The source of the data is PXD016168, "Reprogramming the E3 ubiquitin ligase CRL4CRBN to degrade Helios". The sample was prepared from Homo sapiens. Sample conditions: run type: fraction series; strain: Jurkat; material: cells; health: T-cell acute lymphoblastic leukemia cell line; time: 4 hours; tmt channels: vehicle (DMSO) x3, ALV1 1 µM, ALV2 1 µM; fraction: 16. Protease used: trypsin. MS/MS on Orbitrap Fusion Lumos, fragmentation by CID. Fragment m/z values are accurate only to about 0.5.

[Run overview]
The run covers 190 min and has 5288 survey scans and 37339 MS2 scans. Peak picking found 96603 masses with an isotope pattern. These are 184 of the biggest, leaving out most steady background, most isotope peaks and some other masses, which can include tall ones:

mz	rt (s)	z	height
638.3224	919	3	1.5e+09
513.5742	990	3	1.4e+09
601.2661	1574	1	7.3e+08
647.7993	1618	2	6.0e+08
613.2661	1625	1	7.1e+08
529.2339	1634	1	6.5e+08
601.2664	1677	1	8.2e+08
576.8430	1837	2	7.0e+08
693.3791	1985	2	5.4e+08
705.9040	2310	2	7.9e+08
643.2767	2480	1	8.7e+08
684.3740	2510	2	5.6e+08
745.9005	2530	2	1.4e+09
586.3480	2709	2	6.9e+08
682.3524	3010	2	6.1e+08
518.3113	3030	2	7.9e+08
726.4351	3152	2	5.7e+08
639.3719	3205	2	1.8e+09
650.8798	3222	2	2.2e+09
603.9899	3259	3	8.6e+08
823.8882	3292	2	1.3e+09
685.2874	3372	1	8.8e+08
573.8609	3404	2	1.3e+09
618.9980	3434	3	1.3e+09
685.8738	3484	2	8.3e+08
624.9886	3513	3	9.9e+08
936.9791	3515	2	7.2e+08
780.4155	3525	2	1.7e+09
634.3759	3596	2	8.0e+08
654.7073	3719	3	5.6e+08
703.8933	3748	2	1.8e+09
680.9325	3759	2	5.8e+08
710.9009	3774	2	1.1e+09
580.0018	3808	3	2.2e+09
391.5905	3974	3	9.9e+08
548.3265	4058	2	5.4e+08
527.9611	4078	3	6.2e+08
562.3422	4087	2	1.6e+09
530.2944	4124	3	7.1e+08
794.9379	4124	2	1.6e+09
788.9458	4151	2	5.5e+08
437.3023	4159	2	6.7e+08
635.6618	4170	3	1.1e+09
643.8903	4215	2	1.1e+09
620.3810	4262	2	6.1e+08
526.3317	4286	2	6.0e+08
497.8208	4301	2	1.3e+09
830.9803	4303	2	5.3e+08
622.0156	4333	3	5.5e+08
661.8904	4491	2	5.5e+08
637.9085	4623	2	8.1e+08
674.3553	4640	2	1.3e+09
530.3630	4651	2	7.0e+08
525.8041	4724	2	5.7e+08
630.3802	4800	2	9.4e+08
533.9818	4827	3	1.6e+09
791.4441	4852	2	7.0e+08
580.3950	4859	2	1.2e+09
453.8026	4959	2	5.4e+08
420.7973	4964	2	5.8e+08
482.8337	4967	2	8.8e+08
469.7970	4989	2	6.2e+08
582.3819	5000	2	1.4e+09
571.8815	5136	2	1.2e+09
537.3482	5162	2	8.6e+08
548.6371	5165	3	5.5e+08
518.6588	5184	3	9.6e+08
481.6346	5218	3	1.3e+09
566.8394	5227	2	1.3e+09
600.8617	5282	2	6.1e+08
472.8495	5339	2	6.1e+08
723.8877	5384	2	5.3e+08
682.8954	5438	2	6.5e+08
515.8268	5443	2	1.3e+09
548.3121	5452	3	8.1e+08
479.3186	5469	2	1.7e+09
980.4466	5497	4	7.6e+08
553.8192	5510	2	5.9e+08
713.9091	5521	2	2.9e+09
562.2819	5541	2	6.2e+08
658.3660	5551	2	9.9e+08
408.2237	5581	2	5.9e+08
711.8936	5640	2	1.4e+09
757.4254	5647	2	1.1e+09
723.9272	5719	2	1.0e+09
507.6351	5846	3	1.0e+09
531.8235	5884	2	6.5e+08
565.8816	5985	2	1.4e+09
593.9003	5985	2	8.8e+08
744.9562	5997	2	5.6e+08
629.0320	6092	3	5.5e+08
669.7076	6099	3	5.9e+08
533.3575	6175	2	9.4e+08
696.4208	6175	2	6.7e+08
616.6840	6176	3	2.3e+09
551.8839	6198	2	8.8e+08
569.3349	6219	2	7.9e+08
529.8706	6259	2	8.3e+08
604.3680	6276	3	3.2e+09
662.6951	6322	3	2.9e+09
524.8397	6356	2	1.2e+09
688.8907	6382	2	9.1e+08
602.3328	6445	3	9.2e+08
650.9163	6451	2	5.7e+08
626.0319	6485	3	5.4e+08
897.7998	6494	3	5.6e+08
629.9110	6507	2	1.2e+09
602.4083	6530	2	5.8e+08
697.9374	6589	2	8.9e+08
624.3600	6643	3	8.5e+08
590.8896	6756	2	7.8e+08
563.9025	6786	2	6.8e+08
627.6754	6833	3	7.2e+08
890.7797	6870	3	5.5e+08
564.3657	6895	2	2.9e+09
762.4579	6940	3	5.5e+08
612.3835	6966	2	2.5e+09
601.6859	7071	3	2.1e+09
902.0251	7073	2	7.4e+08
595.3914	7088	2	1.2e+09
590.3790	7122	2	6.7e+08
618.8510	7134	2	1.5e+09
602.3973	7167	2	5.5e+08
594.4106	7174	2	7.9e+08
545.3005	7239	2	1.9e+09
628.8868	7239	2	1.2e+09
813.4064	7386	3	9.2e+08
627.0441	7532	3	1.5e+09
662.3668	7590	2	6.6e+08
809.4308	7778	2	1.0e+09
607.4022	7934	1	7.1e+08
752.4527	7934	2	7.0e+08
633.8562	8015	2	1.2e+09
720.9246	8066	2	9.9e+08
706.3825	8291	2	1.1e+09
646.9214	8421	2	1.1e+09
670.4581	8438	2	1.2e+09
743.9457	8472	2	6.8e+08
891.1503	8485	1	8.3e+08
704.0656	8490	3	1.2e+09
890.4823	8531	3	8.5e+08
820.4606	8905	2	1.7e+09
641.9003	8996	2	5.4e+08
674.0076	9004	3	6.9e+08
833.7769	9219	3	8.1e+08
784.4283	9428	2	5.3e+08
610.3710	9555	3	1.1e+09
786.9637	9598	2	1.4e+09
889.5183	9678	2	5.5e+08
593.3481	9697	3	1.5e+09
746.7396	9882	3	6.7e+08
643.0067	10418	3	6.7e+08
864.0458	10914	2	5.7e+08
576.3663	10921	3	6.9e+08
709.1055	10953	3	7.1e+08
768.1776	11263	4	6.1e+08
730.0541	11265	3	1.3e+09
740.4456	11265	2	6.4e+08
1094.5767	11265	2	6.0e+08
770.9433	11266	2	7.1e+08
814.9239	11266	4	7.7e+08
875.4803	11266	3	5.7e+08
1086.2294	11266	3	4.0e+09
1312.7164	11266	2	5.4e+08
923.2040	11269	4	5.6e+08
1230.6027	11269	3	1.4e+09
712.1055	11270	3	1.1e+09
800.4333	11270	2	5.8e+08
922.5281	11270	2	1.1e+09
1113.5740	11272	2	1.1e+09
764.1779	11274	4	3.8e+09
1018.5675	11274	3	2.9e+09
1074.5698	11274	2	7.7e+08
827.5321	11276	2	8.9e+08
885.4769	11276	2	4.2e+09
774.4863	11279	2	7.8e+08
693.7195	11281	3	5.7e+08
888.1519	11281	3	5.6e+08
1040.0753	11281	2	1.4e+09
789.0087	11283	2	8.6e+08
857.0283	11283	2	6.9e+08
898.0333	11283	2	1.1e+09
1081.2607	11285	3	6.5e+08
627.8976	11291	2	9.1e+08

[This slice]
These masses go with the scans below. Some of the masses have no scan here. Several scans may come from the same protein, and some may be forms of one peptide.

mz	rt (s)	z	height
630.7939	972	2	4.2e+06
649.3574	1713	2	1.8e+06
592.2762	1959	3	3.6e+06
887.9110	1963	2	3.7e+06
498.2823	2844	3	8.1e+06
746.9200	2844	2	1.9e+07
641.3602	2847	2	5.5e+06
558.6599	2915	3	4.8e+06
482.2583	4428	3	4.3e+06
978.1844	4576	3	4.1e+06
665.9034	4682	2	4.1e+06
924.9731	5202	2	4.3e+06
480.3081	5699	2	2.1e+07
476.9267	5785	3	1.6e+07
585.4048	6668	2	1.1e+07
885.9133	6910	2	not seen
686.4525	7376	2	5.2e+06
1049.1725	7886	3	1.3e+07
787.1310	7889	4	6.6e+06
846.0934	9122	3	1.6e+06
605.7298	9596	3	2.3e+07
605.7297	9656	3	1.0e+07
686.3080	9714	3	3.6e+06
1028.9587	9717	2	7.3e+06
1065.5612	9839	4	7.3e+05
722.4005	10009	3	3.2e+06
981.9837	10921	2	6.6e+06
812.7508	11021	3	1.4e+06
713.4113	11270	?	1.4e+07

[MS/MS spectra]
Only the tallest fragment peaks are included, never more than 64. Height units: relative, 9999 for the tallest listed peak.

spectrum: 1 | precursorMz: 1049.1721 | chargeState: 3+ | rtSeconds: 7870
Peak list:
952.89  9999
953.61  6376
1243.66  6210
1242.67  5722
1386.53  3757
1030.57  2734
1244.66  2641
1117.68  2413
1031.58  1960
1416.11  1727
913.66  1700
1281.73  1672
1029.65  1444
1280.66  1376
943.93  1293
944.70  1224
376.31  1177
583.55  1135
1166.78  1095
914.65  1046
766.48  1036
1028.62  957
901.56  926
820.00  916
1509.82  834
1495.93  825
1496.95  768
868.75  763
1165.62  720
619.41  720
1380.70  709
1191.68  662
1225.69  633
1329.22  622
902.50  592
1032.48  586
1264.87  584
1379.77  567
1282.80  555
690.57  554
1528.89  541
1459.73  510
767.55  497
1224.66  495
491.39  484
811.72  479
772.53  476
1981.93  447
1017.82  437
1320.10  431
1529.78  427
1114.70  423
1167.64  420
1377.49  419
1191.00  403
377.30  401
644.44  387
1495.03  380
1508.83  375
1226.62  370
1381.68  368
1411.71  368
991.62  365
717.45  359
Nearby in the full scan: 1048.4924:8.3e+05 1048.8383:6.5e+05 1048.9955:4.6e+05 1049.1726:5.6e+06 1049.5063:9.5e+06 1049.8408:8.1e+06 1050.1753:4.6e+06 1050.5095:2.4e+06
Best candidate: (+229.16)-SPTEQEEPDPANLEVDHDFFQDK(+229.16)
Posterior probability: 99%
From: FAD-dependent oxidoreductase domain-containing protein 1 (FOXRED1, Q96CU9)
Annotation: 376.31 = y1, 377.30 = y1 13C, 491.39 = y2, 583.55 = y7^2+, 619.41 = y3, 644.44 = b4, 690.57 = y9^2+, 766.48 = y4, 767.55 = y4 13C, 772.53 = b5, 811.72 = y11^2+, 868.75 = y12^2+, 901.56 = b6, 902.50 = b6 13C, 913.66 = y5, 914.65 = y5 13C, 952.89 = y14^2+, 1028.62 = y6, 1030.57 = b7, 1031.58 = b7 13C, 1165.62 = y7, 1224.66 = b9-H2O, 1225.69 = b9-NH3, 1226.62 = b9-NH3 13C, 1242.67 = b9, 1280.66 = y8, 1379.77 = y9, 1508.83 = y10

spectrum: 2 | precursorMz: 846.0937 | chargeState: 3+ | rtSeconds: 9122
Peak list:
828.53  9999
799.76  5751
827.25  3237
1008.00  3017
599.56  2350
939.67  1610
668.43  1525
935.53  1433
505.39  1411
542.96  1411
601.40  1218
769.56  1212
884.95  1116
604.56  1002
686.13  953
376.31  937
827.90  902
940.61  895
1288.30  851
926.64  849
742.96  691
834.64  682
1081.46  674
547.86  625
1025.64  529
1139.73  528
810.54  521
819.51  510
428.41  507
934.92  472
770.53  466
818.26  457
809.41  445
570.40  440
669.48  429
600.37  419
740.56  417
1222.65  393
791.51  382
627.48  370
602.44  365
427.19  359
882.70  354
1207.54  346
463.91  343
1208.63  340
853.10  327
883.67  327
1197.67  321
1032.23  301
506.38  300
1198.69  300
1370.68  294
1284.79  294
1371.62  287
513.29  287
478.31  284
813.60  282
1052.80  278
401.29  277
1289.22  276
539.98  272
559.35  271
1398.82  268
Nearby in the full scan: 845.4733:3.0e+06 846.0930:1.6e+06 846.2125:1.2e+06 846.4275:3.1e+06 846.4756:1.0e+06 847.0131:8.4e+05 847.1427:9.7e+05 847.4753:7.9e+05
Best candidate: (+229.16)-NDSSC(+57.02)TEALYNIGLTYEK(+229.16)
Posterior probability: 90%
From: Intraflagellar transport protein 88 homolog (IFT88, Q13099)
Annotation: 376.31 = y1, 505.39 = y2, 506.38 = y2 13C, 604.56 = b9^2+, 668.43 = y3, 669.48 = y3 13C, 686.13 = b10^2+, 742.96 = b11^2+, 769.56 = y4, 770.53 = y4 13C, 799.76 = b12^2+, 827.90 = b13^2+, 882.70 = y5, 939.67 = y6, 940.61 = y6 13C, 1052.80 = y7, 1207.54 = b9, 1370.68 = b10, 1371.62 = b10 13C

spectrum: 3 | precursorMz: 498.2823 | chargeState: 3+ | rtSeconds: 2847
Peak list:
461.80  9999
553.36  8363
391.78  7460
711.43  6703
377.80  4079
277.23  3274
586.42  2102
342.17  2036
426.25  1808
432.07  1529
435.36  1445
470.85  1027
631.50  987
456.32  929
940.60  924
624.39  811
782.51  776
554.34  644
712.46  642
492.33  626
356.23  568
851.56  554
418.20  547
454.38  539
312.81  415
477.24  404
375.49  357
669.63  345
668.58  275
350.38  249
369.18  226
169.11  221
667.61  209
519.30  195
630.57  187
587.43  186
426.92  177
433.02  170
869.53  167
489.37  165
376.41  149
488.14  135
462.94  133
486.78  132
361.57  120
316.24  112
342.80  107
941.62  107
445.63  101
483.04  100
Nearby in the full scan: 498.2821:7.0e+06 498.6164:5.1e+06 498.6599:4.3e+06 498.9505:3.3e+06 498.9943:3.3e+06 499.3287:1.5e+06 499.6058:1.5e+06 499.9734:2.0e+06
Best candidate: (+229.16)-LDQPVSAPPSPR
Posterior probability: 99%
From: Coiled-coil domain-containing protein 6 (CCDC6, Q16204)
Annotation: 277.23 = y5^2+, 312.81 = y6^2+, 342.17 = y3-NH3 or b4^2+, 356.23 = y7^2+, 391.78 = b5^2+, 426.25 = b6-H2O^2+, 435.36 = b6^2+, 454.38 = y9^2+, 456.32 = y4, 461.80 = b7-H2O^2+, 470.85 = b7^2+, 492.33 = precursor-H2O^3+, 553.36 = y5, 554.34 = y5 13C, 586.42 = b3, 587.43 = b3 13C, 624.39 = y6, 711.43 = y7, 712.46 = y7 13C, 782.51 = b5, 851.56 = b6-H2O, 869.53 = b6, 940.60 = b7, 941.62 = b7 13C

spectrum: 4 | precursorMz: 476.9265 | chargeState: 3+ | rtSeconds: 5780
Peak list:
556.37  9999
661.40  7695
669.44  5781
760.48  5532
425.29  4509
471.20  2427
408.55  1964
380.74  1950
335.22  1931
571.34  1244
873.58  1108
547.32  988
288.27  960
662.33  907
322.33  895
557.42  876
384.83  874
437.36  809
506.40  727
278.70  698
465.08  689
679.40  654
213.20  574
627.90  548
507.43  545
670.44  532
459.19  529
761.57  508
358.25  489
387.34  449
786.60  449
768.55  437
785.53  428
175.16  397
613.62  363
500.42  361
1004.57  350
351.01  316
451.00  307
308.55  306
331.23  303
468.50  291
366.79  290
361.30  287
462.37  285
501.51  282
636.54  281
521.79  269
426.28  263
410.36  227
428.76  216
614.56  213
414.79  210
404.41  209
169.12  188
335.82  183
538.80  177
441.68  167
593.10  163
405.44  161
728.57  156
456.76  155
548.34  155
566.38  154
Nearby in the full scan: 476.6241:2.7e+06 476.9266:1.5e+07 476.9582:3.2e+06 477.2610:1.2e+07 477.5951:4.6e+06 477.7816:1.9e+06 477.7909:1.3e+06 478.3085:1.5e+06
Best candidate: (+229.16)-MDANVLMHLR
Posterior probability: 99%
From: tRNA (guanine(27)-N(2))-dimethyltransferase (TRMT1L, Q7Z2T5)
Annotation: 175.16 = y1, 213.20 = y3^2+, 278.70 = y4^2+, 288.27 = y2, 335.22 = y5^2+, 361.30 = b1, 380.74 = b5^2+, 384.83 = y6^2+, 425.29 = y3, 426.28 = y3 13C, 437.36 = b6^2+, 471.20 = precursor-H2O^3+, 547.32 = b3, 548.34 = b3 13C, 556.37 = y4, 557.42 = y4 13C, 571.34 = b8^2+, 627.90 = b9^2+, 661.40 = b4, 662.33 = b4 13C, 669.44 = y5, 670.44 = y5 13C, 760.48 = b5, 761.57 = b5 13C, 768.55 = y6, 873.58 = b6, 1004.57 = b7

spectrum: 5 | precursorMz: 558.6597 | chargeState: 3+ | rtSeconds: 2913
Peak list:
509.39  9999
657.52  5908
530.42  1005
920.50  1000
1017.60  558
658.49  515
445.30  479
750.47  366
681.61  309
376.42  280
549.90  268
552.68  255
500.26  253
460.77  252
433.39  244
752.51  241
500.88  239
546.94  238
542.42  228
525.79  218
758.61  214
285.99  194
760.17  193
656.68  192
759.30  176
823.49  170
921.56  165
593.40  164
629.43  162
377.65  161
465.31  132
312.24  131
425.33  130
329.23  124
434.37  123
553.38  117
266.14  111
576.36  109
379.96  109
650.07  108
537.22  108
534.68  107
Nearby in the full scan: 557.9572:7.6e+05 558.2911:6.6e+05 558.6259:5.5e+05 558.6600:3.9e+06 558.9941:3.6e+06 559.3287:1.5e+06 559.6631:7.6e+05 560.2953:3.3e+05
Best candidate: (+229.16)-TGGIVPPAAQQLHR
Posterior probability: 99%
From: tRNA N6-adenosine threonylcarbamoyltransferase, mitochondrial (OSGEPL1, Q9H4B0)
Annotation: 445.30 = b3, 460.77 = y8^2+, 509.39 = y9^2+, 530.42 = a4, 549.90 = y10-H2O^2+, 657.52 = b5, 658.49 = b5 13C, 750.47 = b13^2+, 752.51 = y6, 823.49 = y7, 920.50 = y8, 921.56 = y8 13C, 1017.60 = y9

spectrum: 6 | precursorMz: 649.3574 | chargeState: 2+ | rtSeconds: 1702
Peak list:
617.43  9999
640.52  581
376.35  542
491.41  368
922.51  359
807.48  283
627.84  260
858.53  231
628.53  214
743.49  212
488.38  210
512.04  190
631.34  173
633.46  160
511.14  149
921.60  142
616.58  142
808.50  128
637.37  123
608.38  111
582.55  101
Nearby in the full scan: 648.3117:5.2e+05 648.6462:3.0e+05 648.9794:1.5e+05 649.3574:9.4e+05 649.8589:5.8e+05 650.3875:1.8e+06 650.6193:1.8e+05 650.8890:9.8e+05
Best candidate: (+229.16)-M(+15.99)LTTDDK(+229.16)
Posterior probability: 80%
Lower-ranked matches: (+229.16)-M(+15.99)TTLDDK(+229.16) (confidence 5%)
From: FAD-dependent oxidoreductase domain-containing protein 1 (FOXRED1, Q96CU9), if the peptide is right
Annotation (first sequence): 376.35 = y1, 491.41 = y2, 640.52 = precursor-H2O^2+, 807.48 = b5, 922.51 = b6

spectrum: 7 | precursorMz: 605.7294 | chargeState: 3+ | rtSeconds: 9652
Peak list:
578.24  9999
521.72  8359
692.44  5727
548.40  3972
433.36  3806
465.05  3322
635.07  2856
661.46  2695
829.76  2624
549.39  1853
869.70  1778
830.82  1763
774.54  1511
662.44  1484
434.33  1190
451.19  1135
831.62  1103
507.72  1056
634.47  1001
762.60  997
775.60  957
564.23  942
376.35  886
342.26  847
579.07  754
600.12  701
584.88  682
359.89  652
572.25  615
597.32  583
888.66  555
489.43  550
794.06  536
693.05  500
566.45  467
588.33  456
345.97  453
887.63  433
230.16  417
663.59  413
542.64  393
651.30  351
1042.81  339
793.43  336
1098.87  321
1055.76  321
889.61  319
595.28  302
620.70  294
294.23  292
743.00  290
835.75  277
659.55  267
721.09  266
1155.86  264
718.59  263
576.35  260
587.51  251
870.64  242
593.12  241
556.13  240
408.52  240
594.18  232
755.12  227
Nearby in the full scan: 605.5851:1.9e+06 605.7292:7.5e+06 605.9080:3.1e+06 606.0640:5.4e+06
Best candidate: (+229.16)-K(+229.16)MPLLLIDGK(+229.16)
Posterior probability: 99%
From: Lymphocyte cytosolic protein 2 (LCP2, Q13094)
Annotation: 294.23 = b1^2+, 359.89 = b2^2+, 376.35 = y1, 433.36 = y2, 434.33 = y2 13C, 465.05 = b4^2+, 521.72 = b5^2+, 548.40 = y3, 578.24 = b6^2+, 587.51 = b1, 634.47 = b7^2+, 661.46 = y4, 662.44 = y4 13C, 692.44 = b8^2+, 718.59 = b2, 774.54 = y5, 775.60 = y5 13C, 887.63 = y6

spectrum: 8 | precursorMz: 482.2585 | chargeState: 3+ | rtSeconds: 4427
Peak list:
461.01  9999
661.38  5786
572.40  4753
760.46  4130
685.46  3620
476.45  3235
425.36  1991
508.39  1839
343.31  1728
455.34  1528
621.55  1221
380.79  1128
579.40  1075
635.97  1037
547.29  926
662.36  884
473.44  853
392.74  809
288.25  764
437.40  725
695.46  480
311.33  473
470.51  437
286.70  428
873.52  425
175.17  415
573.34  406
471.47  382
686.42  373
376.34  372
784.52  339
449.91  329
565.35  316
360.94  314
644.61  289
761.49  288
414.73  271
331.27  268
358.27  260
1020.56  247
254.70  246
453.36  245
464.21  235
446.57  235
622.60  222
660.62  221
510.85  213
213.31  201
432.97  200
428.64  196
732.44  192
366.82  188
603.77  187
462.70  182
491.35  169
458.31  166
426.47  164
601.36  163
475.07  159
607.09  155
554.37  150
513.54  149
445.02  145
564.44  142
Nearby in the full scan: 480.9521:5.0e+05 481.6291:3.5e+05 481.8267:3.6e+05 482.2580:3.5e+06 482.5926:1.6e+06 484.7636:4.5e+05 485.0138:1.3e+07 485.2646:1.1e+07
Compared with scan 4, this peptide measures about 16.00 Da heavier. Shared peaks include that scan's b5, b5^2+, b6, b6^2+, y1, y2, y3 and y3^2+. Shifted by that mass, divided by the ion's charge: scan 4's b7 to 1020.56, b8^2+ to 579.40, b9^2+ to 635.97, y4 to 572.40, y4^2+ to 286.70.
Best candidate: (+229.16)-MDANVLM(+15.99)HLR
Posterior probability: 99%
From: tRNA (guanine(27)-N(2))-dimethyltransferase (TRMT1L, Q7Z2T5)
Annotation: 175.17 = y1, 213.31 = y3^2+, 286.70 = y4^2+, 288.25 = y2, 343.31 = y5^2+, 380.79 = b5^2+, 392.74 = y6^2+, 425.36 = y3, 426.47 = y3 13C, 437.40 = b6^2+, 449.91 = y7^2+, 510.85 = b7^2+, 547.29 = b3, 572.40 = y4, 573.34 = y4 13C, 579.40 = b8^2+, 635.97 = b9^2+, 661.38 = b4, 662.36 = b4 13C, 685.46 = y5, 686.42 = y5 13C, 760.46 = b5, 761.49 = b5 13C, 784.52 = y6, 873.52 = b6, 1020.56 = b7

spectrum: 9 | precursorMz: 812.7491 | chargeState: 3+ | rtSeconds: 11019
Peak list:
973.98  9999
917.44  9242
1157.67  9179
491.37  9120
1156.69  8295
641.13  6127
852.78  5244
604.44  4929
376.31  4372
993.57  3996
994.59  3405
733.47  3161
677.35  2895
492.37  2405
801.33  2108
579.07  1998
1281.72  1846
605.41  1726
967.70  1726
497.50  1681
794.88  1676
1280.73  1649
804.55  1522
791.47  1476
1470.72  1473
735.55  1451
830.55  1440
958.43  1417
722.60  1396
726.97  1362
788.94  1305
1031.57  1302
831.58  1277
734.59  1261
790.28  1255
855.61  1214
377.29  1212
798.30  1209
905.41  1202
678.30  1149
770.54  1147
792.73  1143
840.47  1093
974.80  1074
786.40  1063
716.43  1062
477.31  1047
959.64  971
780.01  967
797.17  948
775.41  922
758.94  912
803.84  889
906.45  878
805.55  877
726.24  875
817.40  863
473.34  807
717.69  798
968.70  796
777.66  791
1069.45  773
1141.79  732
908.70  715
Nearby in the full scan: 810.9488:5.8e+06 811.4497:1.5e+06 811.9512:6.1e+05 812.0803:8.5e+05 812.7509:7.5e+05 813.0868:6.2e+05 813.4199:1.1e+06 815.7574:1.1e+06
Best candidate: (+229.16)-FEPLNYYPSEYAEIDK(+229.16)
Posterior probability: 99%
From: Centriolin (CNTRL, Q7Z7A1)
Annotation: 376.31 = y1, 473.34 = y2-H2O, 491.37 = y2, 492.37 = y2 13C, 497.50 = b6^2+, 604.44 = y3, 605.41 = y3 13C, 641.13 = y9^2+, 716.43 = b4 or y4-NH3, 722.60 = y10^2+, 733.47 = y4, 734.59 = y4 13C, 735.55 = b10^2+, 803.84 = y11^2+, 804.55 = y5, 805.55 = y5 13C, 830.55 = b5, 852.78 = b12^2+, 967.70 = y6, 968.70 = y6 13C, 993.57 = b6, 1156.69 = b7, 1280.73 = y9

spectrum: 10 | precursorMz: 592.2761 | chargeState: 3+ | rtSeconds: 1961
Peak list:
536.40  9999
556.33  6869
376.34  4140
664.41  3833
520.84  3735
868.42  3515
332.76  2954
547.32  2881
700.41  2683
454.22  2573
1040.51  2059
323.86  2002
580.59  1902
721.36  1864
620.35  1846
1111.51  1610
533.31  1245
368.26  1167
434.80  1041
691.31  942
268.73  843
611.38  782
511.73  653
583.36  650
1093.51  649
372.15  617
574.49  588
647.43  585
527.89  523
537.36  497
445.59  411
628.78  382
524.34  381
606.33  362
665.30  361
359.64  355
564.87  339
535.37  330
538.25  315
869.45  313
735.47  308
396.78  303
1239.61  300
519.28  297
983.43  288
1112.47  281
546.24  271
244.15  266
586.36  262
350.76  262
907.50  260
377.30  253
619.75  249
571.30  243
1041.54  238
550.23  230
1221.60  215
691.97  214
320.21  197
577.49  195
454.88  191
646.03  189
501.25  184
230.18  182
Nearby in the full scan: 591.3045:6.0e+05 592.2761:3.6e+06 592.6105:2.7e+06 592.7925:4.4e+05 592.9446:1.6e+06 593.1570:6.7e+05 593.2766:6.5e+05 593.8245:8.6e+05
Best candidate: (+229.16)-C(+57.02)TDDFN(+0.98)GAQC(+57.02)K(+229.16)
Posterior probability: 99%
From: 26S proteasome regulatory subunit 6A (PSMC3, P17980)
Annotation: 268.73 = y2^2+, 332.76 = y3^2+, 368.26 = y4^2+, 376.34 = y1, 377.30 = y1 13C, 396.78 = y5^2+, 434.80 = b5^2+, 454.22 = y6^2+, 511.73 = b7-H2O^2+, 520.84 = b7^2+, 527.89 = y7^2+, 536.40 = y2, 537.36 = y2 13C, 547.32 = b8-H2O^2+, 556.33 = b8^2+, 606.33 = b3, 611.38 = b9-H2O^2+, 620.35 = b9^2+, 647.43 = y3-NH3, 664.41 = y3, 665.30 = y3 13C, 691.31 = b10-H2O^2+, 700.41 = b10^2+, 721.36 = b4, 735.47 = y4, 868.42 = b5, 869.45 = b5 13C, 907.50 = y6, 983.43 = b6, 1040.51 = b7, 1041.54 = b7 13C, 1093.51 = b8-H2O, 1111.51 = b8, 1112.47 = b8 13C, 1221.60 = b9-H2O, 1239.61 = b9

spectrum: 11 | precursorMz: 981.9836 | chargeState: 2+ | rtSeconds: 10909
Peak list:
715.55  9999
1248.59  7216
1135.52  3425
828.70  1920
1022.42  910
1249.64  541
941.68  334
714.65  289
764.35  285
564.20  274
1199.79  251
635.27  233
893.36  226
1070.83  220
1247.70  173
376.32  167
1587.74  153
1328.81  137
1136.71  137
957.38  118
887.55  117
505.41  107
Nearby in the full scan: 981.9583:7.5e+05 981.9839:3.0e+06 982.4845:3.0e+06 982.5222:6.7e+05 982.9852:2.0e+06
Best candidate: (+42.01)-M(+15.99)ENMAEEELLPLEK(+229.16)
Posterior probability: 75%
Lower-ranked matches: (+42.01)-MENM(+15.99)AEEELLPLEK(+229.16) (confidence 20%)
From: tRNA (guanine(27)-N(2))-dimethyltransferase (TRMT1L, Q7Z2T5)
Annotation (first sequence): 376.32 = y1, 505.41 = y2, 564.20 = b4, 635.27 = b5, 715.55 = y4, 764.35 = b6, 828.70 = y5, 893.36 = b7, 941.68 = y6, 1022.42 = b8, 1070.83 = y7, 1135.52 = b9, 1136.71 = b9 13C, 1199.79 = y8, 1248.59 = b10, 1249.64 = b10 13C, 1587.74 = b13

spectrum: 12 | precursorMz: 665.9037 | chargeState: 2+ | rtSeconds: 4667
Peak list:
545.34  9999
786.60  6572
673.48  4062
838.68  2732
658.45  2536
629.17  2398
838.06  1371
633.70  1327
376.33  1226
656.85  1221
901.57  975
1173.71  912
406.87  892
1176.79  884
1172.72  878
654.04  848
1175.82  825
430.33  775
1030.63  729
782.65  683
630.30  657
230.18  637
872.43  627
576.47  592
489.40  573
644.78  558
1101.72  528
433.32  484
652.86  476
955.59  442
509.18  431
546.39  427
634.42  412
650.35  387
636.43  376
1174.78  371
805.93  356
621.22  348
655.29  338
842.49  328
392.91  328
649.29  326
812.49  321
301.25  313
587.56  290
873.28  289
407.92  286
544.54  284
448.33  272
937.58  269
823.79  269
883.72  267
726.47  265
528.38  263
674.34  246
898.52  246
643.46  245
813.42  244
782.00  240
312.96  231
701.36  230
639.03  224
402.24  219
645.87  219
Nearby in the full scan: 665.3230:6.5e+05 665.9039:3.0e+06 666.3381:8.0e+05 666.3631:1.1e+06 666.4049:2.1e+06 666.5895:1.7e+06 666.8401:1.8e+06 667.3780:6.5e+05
Best candidate: (+229.16)-AEDIPSLK(+229.16)
Posterior probability: 99%
From: Proline-rich protein 12 (PRR12, Q9ULL5)
Annotation: 301.25 = b1, 376.33 = y1, 402.24 = a2, 430.33 = b2, 489.40 = y2, 545.34 = b3, 546.39 = b3 13C, 576.47 = y3, 656.85 = precursor-H2O^2+, 658.45 = b4, 673.48 = y4, 674.34 = y4 13C, 786.60 = y5, 842.49 = b6, 901.57 = y6, 937.58 = b7-H2O, 955.59 = b7, 1030.63 = y7

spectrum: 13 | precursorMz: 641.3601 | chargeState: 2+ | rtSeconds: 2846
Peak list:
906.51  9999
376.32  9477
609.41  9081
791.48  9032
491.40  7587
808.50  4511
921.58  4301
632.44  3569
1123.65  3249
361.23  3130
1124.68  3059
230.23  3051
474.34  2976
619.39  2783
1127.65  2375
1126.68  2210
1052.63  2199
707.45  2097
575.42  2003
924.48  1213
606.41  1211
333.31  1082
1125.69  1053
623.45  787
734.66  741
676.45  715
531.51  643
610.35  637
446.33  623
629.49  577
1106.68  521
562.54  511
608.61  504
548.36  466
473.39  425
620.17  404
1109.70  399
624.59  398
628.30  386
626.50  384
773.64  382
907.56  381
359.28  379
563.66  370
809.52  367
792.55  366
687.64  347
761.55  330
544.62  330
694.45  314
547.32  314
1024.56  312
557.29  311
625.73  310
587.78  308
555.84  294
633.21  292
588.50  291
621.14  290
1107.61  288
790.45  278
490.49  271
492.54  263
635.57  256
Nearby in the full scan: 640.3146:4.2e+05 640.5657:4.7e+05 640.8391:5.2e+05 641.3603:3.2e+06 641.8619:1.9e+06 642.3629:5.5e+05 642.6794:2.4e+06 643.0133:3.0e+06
Best candidate: (+229.16)-MLTTDDK(+229.16)
Posterior probability: 99%
From: FAD-dependent oxidoreductase domain-containing protein 1 (FOXRED1, Q96CU9)
Annotation: 333.31 = a1, 359.28 = y1-NH3, 361.23 = b1, 376.32 = y1, 446.33 = a2, 473.39 = y2-H2O, 474.34 = b2, 491.40 = y2, 492.54 = y2 13C, 547.32 = a3, 575.42 = b3, 606.41 = y3, 632.44 = precursor-H2O^2+, 676.45 = b4, 707.45 = y4, 790.45 = y5-H2O, 791.48 = b5, 792.55 = b5 13C, 808.50 = y5, 809.52 = y5 13C, 906.51 = b6, 907.56 = b6 13C, 921.58 = y6

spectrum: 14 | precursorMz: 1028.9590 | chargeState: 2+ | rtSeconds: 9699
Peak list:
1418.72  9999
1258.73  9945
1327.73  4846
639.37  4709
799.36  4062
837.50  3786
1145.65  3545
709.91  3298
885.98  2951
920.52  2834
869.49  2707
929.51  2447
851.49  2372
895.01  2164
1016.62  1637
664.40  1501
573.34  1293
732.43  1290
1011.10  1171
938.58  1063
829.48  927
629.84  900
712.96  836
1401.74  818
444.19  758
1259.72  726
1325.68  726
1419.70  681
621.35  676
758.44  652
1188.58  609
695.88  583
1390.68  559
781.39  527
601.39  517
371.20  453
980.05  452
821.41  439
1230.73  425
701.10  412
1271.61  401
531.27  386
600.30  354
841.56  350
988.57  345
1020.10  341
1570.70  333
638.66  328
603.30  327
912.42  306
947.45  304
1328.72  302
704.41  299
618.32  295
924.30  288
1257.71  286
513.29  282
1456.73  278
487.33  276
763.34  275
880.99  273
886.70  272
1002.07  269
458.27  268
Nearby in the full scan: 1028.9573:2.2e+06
Best candidate: (+229.16)-QENMHFEIC(+57.02)PWSSY
Posterior probability: 99%
From: Adenosine deaminase (ADA, P00813)
Annotation: 487.33 = b2, 573.34 = a3 or b7^2+, 601.39 = b3, 621.35 = y5-H2O, 629.84 = b8^2+, 639.37 = y5, 704.41 = a4, 709.91 = b9^2+, 732.43 = b4, 781.39 = y6-H2O, 799.36 = y6, 851.49 = b5-H2O, 869.49 = b5, 885.98 = b12-H2O^2+, 895.01 = b12^2+, 912.42 = y7, 929.51 = b13-H2O^2+, 938.58 = b13^2+, 988.57 = a6, 1016.62 = b6, 1020.10 = precursor-H2O^2+, 1145.65 = b7, 1188.58 = y9, 1230.73 = a8, 1258.73 = b8, 1259.72 = b8 13C, 1325.68 = y10, 1390.68 = a9, 1401.74 = b9-NH3, 1418.72 = b9, 1419.70 = b9 13C, 1456.73 = y11, 1570.70 = y12

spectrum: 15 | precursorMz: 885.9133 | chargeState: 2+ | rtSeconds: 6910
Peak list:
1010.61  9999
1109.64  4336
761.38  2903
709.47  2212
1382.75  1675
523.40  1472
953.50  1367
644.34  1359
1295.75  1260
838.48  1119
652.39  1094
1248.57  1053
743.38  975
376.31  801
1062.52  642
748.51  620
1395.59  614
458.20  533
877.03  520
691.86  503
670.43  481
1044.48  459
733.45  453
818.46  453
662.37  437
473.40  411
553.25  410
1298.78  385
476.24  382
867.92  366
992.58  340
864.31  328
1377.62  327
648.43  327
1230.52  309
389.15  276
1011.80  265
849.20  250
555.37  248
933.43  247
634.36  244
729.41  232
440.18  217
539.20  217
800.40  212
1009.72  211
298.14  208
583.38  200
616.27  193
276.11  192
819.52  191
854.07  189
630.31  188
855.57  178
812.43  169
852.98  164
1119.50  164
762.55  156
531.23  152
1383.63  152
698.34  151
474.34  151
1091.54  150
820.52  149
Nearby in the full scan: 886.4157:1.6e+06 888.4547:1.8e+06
Best candidate: DC(+57.02)ISWVGDEGEFK(+229.16)
Posterior probability: 99%
From: GA-binding protein alpha chain (GABPA, Q06546)
Annotation: 276.11 = b2, 376.31 = y1, 389.15 = b3, 458.20 = b4-H2O, 476.24 = b4, 523.40 = y2, 555.37 = y8^2+, 644.34 = b5-H2O, 648.43 = y9^2+, 652.39 = y3, 662.37 = b5, 691.86 = y10^2+, 709.47 = y4, 733.45 = a6, 743.38 = b6-H2O, 748.51 = y11^2+, 761.38 = b6, 762.55 = b6 13C, 800.40 = b7-H2O, 818.46 = b7, 819.52 = b7 13C, 838.48 = y5, 877.03 = precursor-H2O^2+, 933.43 = b8, 953.50 = y6, 992.58 = y7-H2O, 1010.61 = y7, 1011.80 = y7 13C, 1044.48 = b9-H2O, 1062.52 = b9, 1109.64 = y8, 1119.50 = b10, 1230.52 = b11-H2O, 1248.57 = b11, 1295.75 = y9, 1377.62 = b12-H2O, 1382.75 = y10, 1383.63 = y10 13C, 1395.59 = b12

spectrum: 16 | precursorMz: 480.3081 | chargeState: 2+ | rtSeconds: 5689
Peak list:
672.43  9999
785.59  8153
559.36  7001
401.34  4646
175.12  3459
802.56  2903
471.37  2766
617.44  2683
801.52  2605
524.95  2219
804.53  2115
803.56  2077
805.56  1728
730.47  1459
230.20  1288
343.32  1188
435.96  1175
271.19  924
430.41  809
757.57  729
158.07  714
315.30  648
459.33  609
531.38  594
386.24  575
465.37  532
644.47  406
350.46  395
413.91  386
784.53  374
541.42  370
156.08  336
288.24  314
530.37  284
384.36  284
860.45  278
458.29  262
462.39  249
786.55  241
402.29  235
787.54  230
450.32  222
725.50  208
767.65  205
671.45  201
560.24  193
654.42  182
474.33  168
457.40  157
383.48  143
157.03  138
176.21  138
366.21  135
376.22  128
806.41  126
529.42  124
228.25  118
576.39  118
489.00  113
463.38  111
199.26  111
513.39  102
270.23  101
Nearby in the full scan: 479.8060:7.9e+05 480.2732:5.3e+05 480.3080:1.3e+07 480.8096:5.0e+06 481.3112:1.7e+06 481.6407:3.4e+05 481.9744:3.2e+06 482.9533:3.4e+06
Best candidate: unknown

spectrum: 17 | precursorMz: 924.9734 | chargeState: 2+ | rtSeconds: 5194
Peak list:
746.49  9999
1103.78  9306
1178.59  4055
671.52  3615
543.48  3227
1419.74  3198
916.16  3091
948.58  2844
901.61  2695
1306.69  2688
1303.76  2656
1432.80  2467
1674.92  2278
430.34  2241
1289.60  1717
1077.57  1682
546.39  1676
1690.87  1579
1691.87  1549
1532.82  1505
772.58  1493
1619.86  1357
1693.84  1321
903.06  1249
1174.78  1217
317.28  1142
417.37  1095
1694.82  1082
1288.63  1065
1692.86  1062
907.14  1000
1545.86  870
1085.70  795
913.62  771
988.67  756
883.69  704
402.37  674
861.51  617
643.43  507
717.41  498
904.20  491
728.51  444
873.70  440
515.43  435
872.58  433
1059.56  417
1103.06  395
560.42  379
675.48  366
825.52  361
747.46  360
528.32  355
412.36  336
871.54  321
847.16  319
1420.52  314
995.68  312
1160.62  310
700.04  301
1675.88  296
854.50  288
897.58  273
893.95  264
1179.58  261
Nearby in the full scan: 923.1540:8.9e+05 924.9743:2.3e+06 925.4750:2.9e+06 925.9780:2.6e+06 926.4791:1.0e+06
Best candidate: (+229.16)-SLLQTESDAEELER
Posterior probability: 99%
From: Centriolin (CNTRL, Q7Z7A1)
Annotation: 317.28 = b1, 402.37 = a2, 412.36 = b2-H2O, 417.37 = y3, 430.34 = b2, 515.43 = a3, 528.32 = y4-H2O, 543.48 = b3, 546.39 = y4, 643.43 = a4, 671.52 = b4, 675.48 = y5, 728.51 = y6-H2O, 746.49 = y6, 747.46 = y6 13C, 772.58 = b5, 861.51 = y7, 873.70 = a6, 883.69 = b6-H2O, 901.61 = b6, 916.16 = precursor-H2O^2+, 948.58 = y8, 988.67 = b7, 1059.56 = y9-H2O, 1077.57 = y9, 1085.70 = b8-H2O, 1103.78 = b8, 1160.62 = y10-H2O, 1174.78 = b9, 1178.59 = y10, 1179.58 = y10 13C, 1288.63 = y11-H2O, 1289.60 = y11-NH3, 1303.76 = b10, 1306.69 = y11, 1419.74 = y12, 1432.80 = b11, 1532.82 = y13, 1545.86 = b12, 1674.92 = b13, 1675.88 = b13 13C

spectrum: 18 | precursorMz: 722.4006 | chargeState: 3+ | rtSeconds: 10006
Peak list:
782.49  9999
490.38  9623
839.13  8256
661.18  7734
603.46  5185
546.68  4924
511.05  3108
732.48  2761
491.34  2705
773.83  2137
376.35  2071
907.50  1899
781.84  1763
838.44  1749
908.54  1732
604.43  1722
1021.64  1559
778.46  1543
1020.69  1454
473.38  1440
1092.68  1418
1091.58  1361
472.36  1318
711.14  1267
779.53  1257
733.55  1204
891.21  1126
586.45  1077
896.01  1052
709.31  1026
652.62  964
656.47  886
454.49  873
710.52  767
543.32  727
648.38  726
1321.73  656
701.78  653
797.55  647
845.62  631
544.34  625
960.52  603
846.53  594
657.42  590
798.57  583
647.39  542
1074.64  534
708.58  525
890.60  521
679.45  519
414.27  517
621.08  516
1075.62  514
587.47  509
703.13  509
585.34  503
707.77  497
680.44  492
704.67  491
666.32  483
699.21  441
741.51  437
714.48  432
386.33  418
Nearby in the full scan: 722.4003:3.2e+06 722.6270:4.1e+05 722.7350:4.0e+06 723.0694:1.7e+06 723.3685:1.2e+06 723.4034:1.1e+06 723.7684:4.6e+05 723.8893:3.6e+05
Best candidate: (+229.16)-ASQYVELANDLEINK(+229.16)
Posterior probability: 99%
From: Intraflagellar transport protein 88 homolog (IFT88, Q13099)
Annotation: 376.35 = y1, 454.49 = b6^2+, 472.36 = y2-H2O, 473.38 = y2-NH3, 490.38 = y2, 491.34 = y2 13C, 511.05 = b7^2+, 546.68 = b8^2+, 585.34 = y3-H2O, 586.45 = y3-NH3, 587.47 = y3-NH3 13C, 603.46 = y3, 604.43 = y3 13C, 661.18 = b10^2+, 679.45 = b4, 708.58 = b11-H2O^2+, 714.48 = y4-H2O, 732.48 = y4, 733.55 = y4 13C, 778.46 = b5, 781.84 = b12^2+, 838.44 = b13^2+, 845.62 = y5, 907.50 = b6, 960.52 = y6, 1020.69 = b7, 1074.64 = y7, 1091.58 = b8

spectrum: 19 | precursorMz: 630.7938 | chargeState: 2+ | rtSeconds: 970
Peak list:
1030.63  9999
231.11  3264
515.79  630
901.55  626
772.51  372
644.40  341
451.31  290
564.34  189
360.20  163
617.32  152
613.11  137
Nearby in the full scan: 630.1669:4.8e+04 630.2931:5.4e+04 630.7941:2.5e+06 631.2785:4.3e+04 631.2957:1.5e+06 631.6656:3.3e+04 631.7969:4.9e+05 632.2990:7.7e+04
Relative to scan 1, this peptide measures about 1884.92 Da lighter. Recurring here: scan 1's b4, b5, b6 and b7.
Best candidate: (+229.16)-SPTEQEEPD
Posterior probability: 99%
From: FAD-dependent oxidoreductase domain-containing protein 1 (FOXRED1, Q96CU9)
Annotation: 231.11 = y2, 360.20 = y3, 617.32 = y5, 644.40 = b4, 772.51 = b5, 901.55 = b6, 1030.63 = b7

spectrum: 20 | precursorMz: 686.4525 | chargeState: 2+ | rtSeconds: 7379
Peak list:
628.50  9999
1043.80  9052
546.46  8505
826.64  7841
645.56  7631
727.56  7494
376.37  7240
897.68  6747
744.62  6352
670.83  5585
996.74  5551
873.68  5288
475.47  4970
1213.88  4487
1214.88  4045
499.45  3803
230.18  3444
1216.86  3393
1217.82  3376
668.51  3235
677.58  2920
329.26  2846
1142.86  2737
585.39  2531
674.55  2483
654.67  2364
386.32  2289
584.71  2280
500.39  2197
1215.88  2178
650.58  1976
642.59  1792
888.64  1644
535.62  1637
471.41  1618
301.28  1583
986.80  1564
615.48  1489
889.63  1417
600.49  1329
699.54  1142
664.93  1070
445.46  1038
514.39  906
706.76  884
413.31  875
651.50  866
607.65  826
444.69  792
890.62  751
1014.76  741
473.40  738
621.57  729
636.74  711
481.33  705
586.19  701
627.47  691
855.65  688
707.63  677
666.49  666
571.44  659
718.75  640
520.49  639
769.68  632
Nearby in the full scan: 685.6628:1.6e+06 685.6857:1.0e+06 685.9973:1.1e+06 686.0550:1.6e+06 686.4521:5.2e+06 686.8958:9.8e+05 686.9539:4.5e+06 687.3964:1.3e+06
Best candidate: no confident match

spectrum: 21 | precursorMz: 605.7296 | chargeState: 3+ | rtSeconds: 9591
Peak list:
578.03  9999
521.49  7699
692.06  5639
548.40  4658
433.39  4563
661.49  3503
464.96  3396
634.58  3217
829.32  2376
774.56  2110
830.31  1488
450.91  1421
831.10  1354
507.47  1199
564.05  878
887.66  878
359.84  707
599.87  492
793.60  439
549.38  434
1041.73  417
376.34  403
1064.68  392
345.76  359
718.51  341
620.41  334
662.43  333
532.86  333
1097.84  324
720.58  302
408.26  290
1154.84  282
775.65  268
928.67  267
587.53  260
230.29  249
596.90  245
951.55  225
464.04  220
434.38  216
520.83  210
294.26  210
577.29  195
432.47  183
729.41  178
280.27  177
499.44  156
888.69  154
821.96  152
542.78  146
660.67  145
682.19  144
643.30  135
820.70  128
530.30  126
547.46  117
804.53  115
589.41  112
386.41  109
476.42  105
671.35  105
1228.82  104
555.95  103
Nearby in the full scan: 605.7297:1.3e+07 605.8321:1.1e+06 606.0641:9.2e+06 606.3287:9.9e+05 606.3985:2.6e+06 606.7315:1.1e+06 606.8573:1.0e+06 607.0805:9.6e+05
The same precursor as scan 7. Shared peaks include scan 7's b7^2+, b8^2+, y1, y2, y3, y4, y5 and y6.
Best candidate: (+229.16)-K(+229.16)MPLLLIDGK(+229.16)
Posterior probability: 99%
From: Lymphocyte cytosolic protein 2 (LCP2, Q13094)
Annotation: 294.26 = b1^2+, 359.84 = b2^2+, 376.34 = y1, 408.26 = b3^2+, 433.39 = y2, 434.38 = y2 13C, 464.96 = b4^2+, 521.49 = b5^2+, 548.40 = y3, 578.03 = b6^2+, 587.53 = b1, 599.87 = precursor-H2O^3+, 634.58 = b7^2+, 661.49 = y4, 662.43 = y4 13C, 692.06 = b8^2+, 718.51 = b2, 720.58 = b9^2+, 774.56 = y5, 775.65 = y5 13C, 887.66 = y6, 888.69 = y6 13C, 928.67 = b4, 1041.73 = b5, 1097.84 = y8, 1154.84 = b6, 1228.82 = y9

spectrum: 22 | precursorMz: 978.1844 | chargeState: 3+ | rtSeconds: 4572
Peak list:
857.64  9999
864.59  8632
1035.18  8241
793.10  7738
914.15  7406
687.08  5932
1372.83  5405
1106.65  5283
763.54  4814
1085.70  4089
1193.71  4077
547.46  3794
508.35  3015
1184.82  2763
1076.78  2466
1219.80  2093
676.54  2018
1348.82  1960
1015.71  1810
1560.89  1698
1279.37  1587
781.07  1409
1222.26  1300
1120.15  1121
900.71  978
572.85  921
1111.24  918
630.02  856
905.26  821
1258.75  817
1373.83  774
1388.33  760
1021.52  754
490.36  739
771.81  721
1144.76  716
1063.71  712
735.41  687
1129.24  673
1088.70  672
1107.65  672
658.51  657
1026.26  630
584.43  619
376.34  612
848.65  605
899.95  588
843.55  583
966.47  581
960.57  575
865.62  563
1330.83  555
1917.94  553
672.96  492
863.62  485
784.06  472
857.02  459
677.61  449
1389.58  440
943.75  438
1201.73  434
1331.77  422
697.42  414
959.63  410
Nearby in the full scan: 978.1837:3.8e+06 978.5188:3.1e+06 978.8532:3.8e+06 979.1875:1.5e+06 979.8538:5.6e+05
Best candidate: (+229.16)-K(+229.16)AIEDEGGNPDEIEITSEGNK(+229.16)
Posterior probability: 99%
From: Scaffold attachment factor B1 (SAFB, Q15424)
Annotation: 376.34 = y1, 490.36 = y2, 508.35 = b5^2+, 547.46 = y3, 572.85 = b6^2+, 630.02 = b8^2+, 676.54 = y4, 677.61 = y4 13C, 687.08 = b9^2+, 735.41 = b10^2+, 763.54 = y5, 781.07 = y12^2+, 784.06 = b11-H2O^2+, 793.10 = b11^2+, 848.65 = b12-H2O^2+, 857.64 = b12^2+, 864.59 = y6, 865.62 = y6 13C, 900.71 = b4, 905.26 = b13-H2O^2+, 914.15 = b13^2+, 960.57 = y7-NH3, 1015.71 = b5, 1026.26 = b15-H2O^2+, 1035.18 = b15^2+, 1076.78 = b16-H2O^2+, 1085.70 = b16^2+, 1088.70 = y8-H2O, 1106.65 = y8, 1107.65 = y8 13C, 1120.15 = b17-H2O^2+, 1144.76 = b6, 1184.82 = b18-H2O^2+ or b7-NH3, 1193.71 = b18^2+, 1219.80 = y9, 1222.26 = b19^2+, 1258.75 = b8, 1279.37 = b20^2+, 1330.83 = y10-H2O, 1348.82 = y10, 1372.83 = b9, 1373.83 = b9 13C, 1560.89 = y12, 1917.94 = y16

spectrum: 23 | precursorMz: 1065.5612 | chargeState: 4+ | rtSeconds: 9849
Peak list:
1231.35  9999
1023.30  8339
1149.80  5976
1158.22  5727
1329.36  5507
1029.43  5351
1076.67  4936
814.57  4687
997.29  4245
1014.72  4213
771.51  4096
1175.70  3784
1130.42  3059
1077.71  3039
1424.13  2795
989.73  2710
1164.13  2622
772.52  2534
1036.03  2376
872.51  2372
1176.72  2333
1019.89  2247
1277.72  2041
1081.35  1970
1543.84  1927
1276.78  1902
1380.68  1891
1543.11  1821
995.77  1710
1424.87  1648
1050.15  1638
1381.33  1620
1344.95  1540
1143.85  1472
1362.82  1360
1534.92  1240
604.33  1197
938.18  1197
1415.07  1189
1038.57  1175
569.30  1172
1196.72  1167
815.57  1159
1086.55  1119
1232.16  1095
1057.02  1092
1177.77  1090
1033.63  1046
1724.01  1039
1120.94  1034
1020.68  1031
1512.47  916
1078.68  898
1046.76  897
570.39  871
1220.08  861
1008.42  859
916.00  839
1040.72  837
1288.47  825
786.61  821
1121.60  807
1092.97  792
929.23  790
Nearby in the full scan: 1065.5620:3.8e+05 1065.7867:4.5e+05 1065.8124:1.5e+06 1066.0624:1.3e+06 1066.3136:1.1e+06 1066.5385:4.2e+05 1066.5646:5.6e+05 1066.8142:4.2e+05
Best candidate: (+229.16)-TVSSPIPYTPSPSSSRPISPGLSYASHTVGFTPPTSLTR
Posterior probability: 90%
From: Coiled-coil domain-containing protein 6 (CCDC6, Q16204)
Annotation: 604.33 = b4, 771.51 = y7, 772.52 = y7 13C, 786.61 = y15^2+ or a6, 814.57 = b6, 815.57 = b6 13C, 872.51 = y8, 1076.67 = y10, 1077.71 = y10 13C, 1086.55 = b19^2+, 1130.42 = b31^3+, 1175.70 = y11 or b9, 1276.78 = y12, 1277.72 = y37^3+, 1344.95 = b24^2+, 1380.68 = b25^2+, 1424.13 = b26^2+, 1543.11 = y30^2+ or b28^2+, 1543.84 = b13

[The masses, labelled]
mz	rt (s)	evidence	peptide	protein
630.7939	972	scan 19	(+229.16)-SPTEQEEPD	FOXRED1
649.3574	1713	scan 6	(+229.16)-M(+15.99)LTTDDK(+229.16) (uncertain)	FOXRED1, if the peptide is right
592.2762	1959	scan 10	(+229.16)-C(+57.02)TDDFN(+0.98)GAQC(+57.02)K(+229.16)	PSMC3
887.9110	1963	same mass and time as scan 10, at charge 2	(+229.16)-C(+57.02)TDDFN(+0.98)GAQC(+57.02)K(+229.16)	PSMC3
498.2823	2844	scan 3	(+229.16)-LDQPVSAPPSPR	CCDC6
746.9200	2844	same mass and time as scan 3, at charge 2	(+229.16)-LDQPVSAPPSPR	CCDC6
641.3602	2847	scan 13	(+229.16)-MLTTDDK(+229.16)	FOXRED1
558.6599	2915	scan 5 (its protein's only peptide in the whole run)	(+229.16)-TGGIVPPAAQQLHR	OSGEPL1 (rests on one peptide)
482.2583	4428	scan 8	(+229.16)-MDANVLM(+15.99)HLR	TRMT1L
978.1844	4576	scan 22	(+229.16)-K(+229.16)AIEDEGGNPDEIEITSEGNK(+229.16)	SAFB
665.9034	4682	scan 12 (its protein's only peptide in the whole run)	(+229.16)-AEDIPSLK(+229.16)	PRR12 (rests on one peptide)
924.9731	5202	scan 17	(+229.16)-SLLQTESDAEELER	CNTRL
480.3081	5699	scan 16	not assigned	-
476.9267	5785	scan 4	(+229.16)-MDANVLMHLR	TRMT1L
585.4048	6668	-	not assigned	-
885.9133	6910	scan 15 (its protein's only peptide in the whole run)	DC(+57.02)ISWVGDEGEFK(+229.16)	GABPA (rests on one peptide)
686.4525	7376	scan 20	not assigned	-
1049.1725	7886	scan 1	(+229.16)-SPTEQEEPDPANLEVDHDFFQDK(+229.16)	FOXRED1
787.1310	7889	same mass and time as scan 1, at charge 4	(+229.16)-SPTEQEEPDPANLEVDHDFFQDK(+229.16)	FOXRED1
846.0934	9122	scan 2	(+229.16)-NDSSC(+57.02)TEALYNIGLTYEK(+229.16)	IFT88
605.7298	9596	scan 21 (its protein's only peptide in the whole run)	(+229.16)-K(+229.16)MPLLLIDGK(+229.16)	LCP2 (rests on one peptide)
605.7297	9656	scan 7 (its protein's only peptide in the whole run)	(+229.16)-K(+229.16)MPLLLIDGK(+229.16)	LCP2 (rests on one peptide)
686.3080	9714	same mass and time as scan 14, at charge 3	(+229.16)-QENMHFEIC(+57.02)PWSSY	ADA
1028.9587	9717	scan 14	(+229.16)-QENMHFEIC(+57.02)PWSSY	ADA
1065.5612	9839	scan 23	(+229.16)-TVSSPIPYTPSPSSSRPISPGLSYASHTVGFTPPTSLTR	CCDC6
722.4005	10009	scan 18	(+229.16)-ASQYVELANDLEINK(+229.16)	IFT88
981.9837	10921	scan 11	(+42.01)-M(+15.99)ENMAEEELLPLEK(+229.16) (site uncertain)	TRMT1L
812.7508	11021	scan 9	(+229.16)-FEPLNYYPSEYAEIDK(+229.16)	CNTRL
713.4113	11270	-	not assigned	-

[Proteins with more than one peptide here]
- Scans 1, 13 and 19: 3 peptides of FAD-dependent oxidoreductase domain-containing protein 1 (FOXRED1, Q96CU9). These scans cover residues 253-259 and 364-386 of its 486 residues. Scan 6 may belong here too.
- Scans 2 and 18: 2 peptides of Intraflagellar transport protein 88 homolog (IFT88, Q13099). These scans cover residues 407-421 and 513-530 of its 824 residues.
- Scans 3 and 23: 2 peptides of Coiled-coil domain-containing protein 6 (CCDC6, Q16204). These scans cover residues 235-246 and 349-387 of its 474 residues.
- Scans 4, 8 and 11: 2 peptides of tRNA (guanine(27)-N(2))-dimethyltransferase (TRMT1L, Q7Z2T5). These scans cover residues 1-14 and 356-365 of its 733 residues.
- Scans 9 and 17: 2 peptides of Centriolin (CNTRL, Q7Z7A1). These scans cover residues 365-380 and 1469-1482 of its 2325 residues.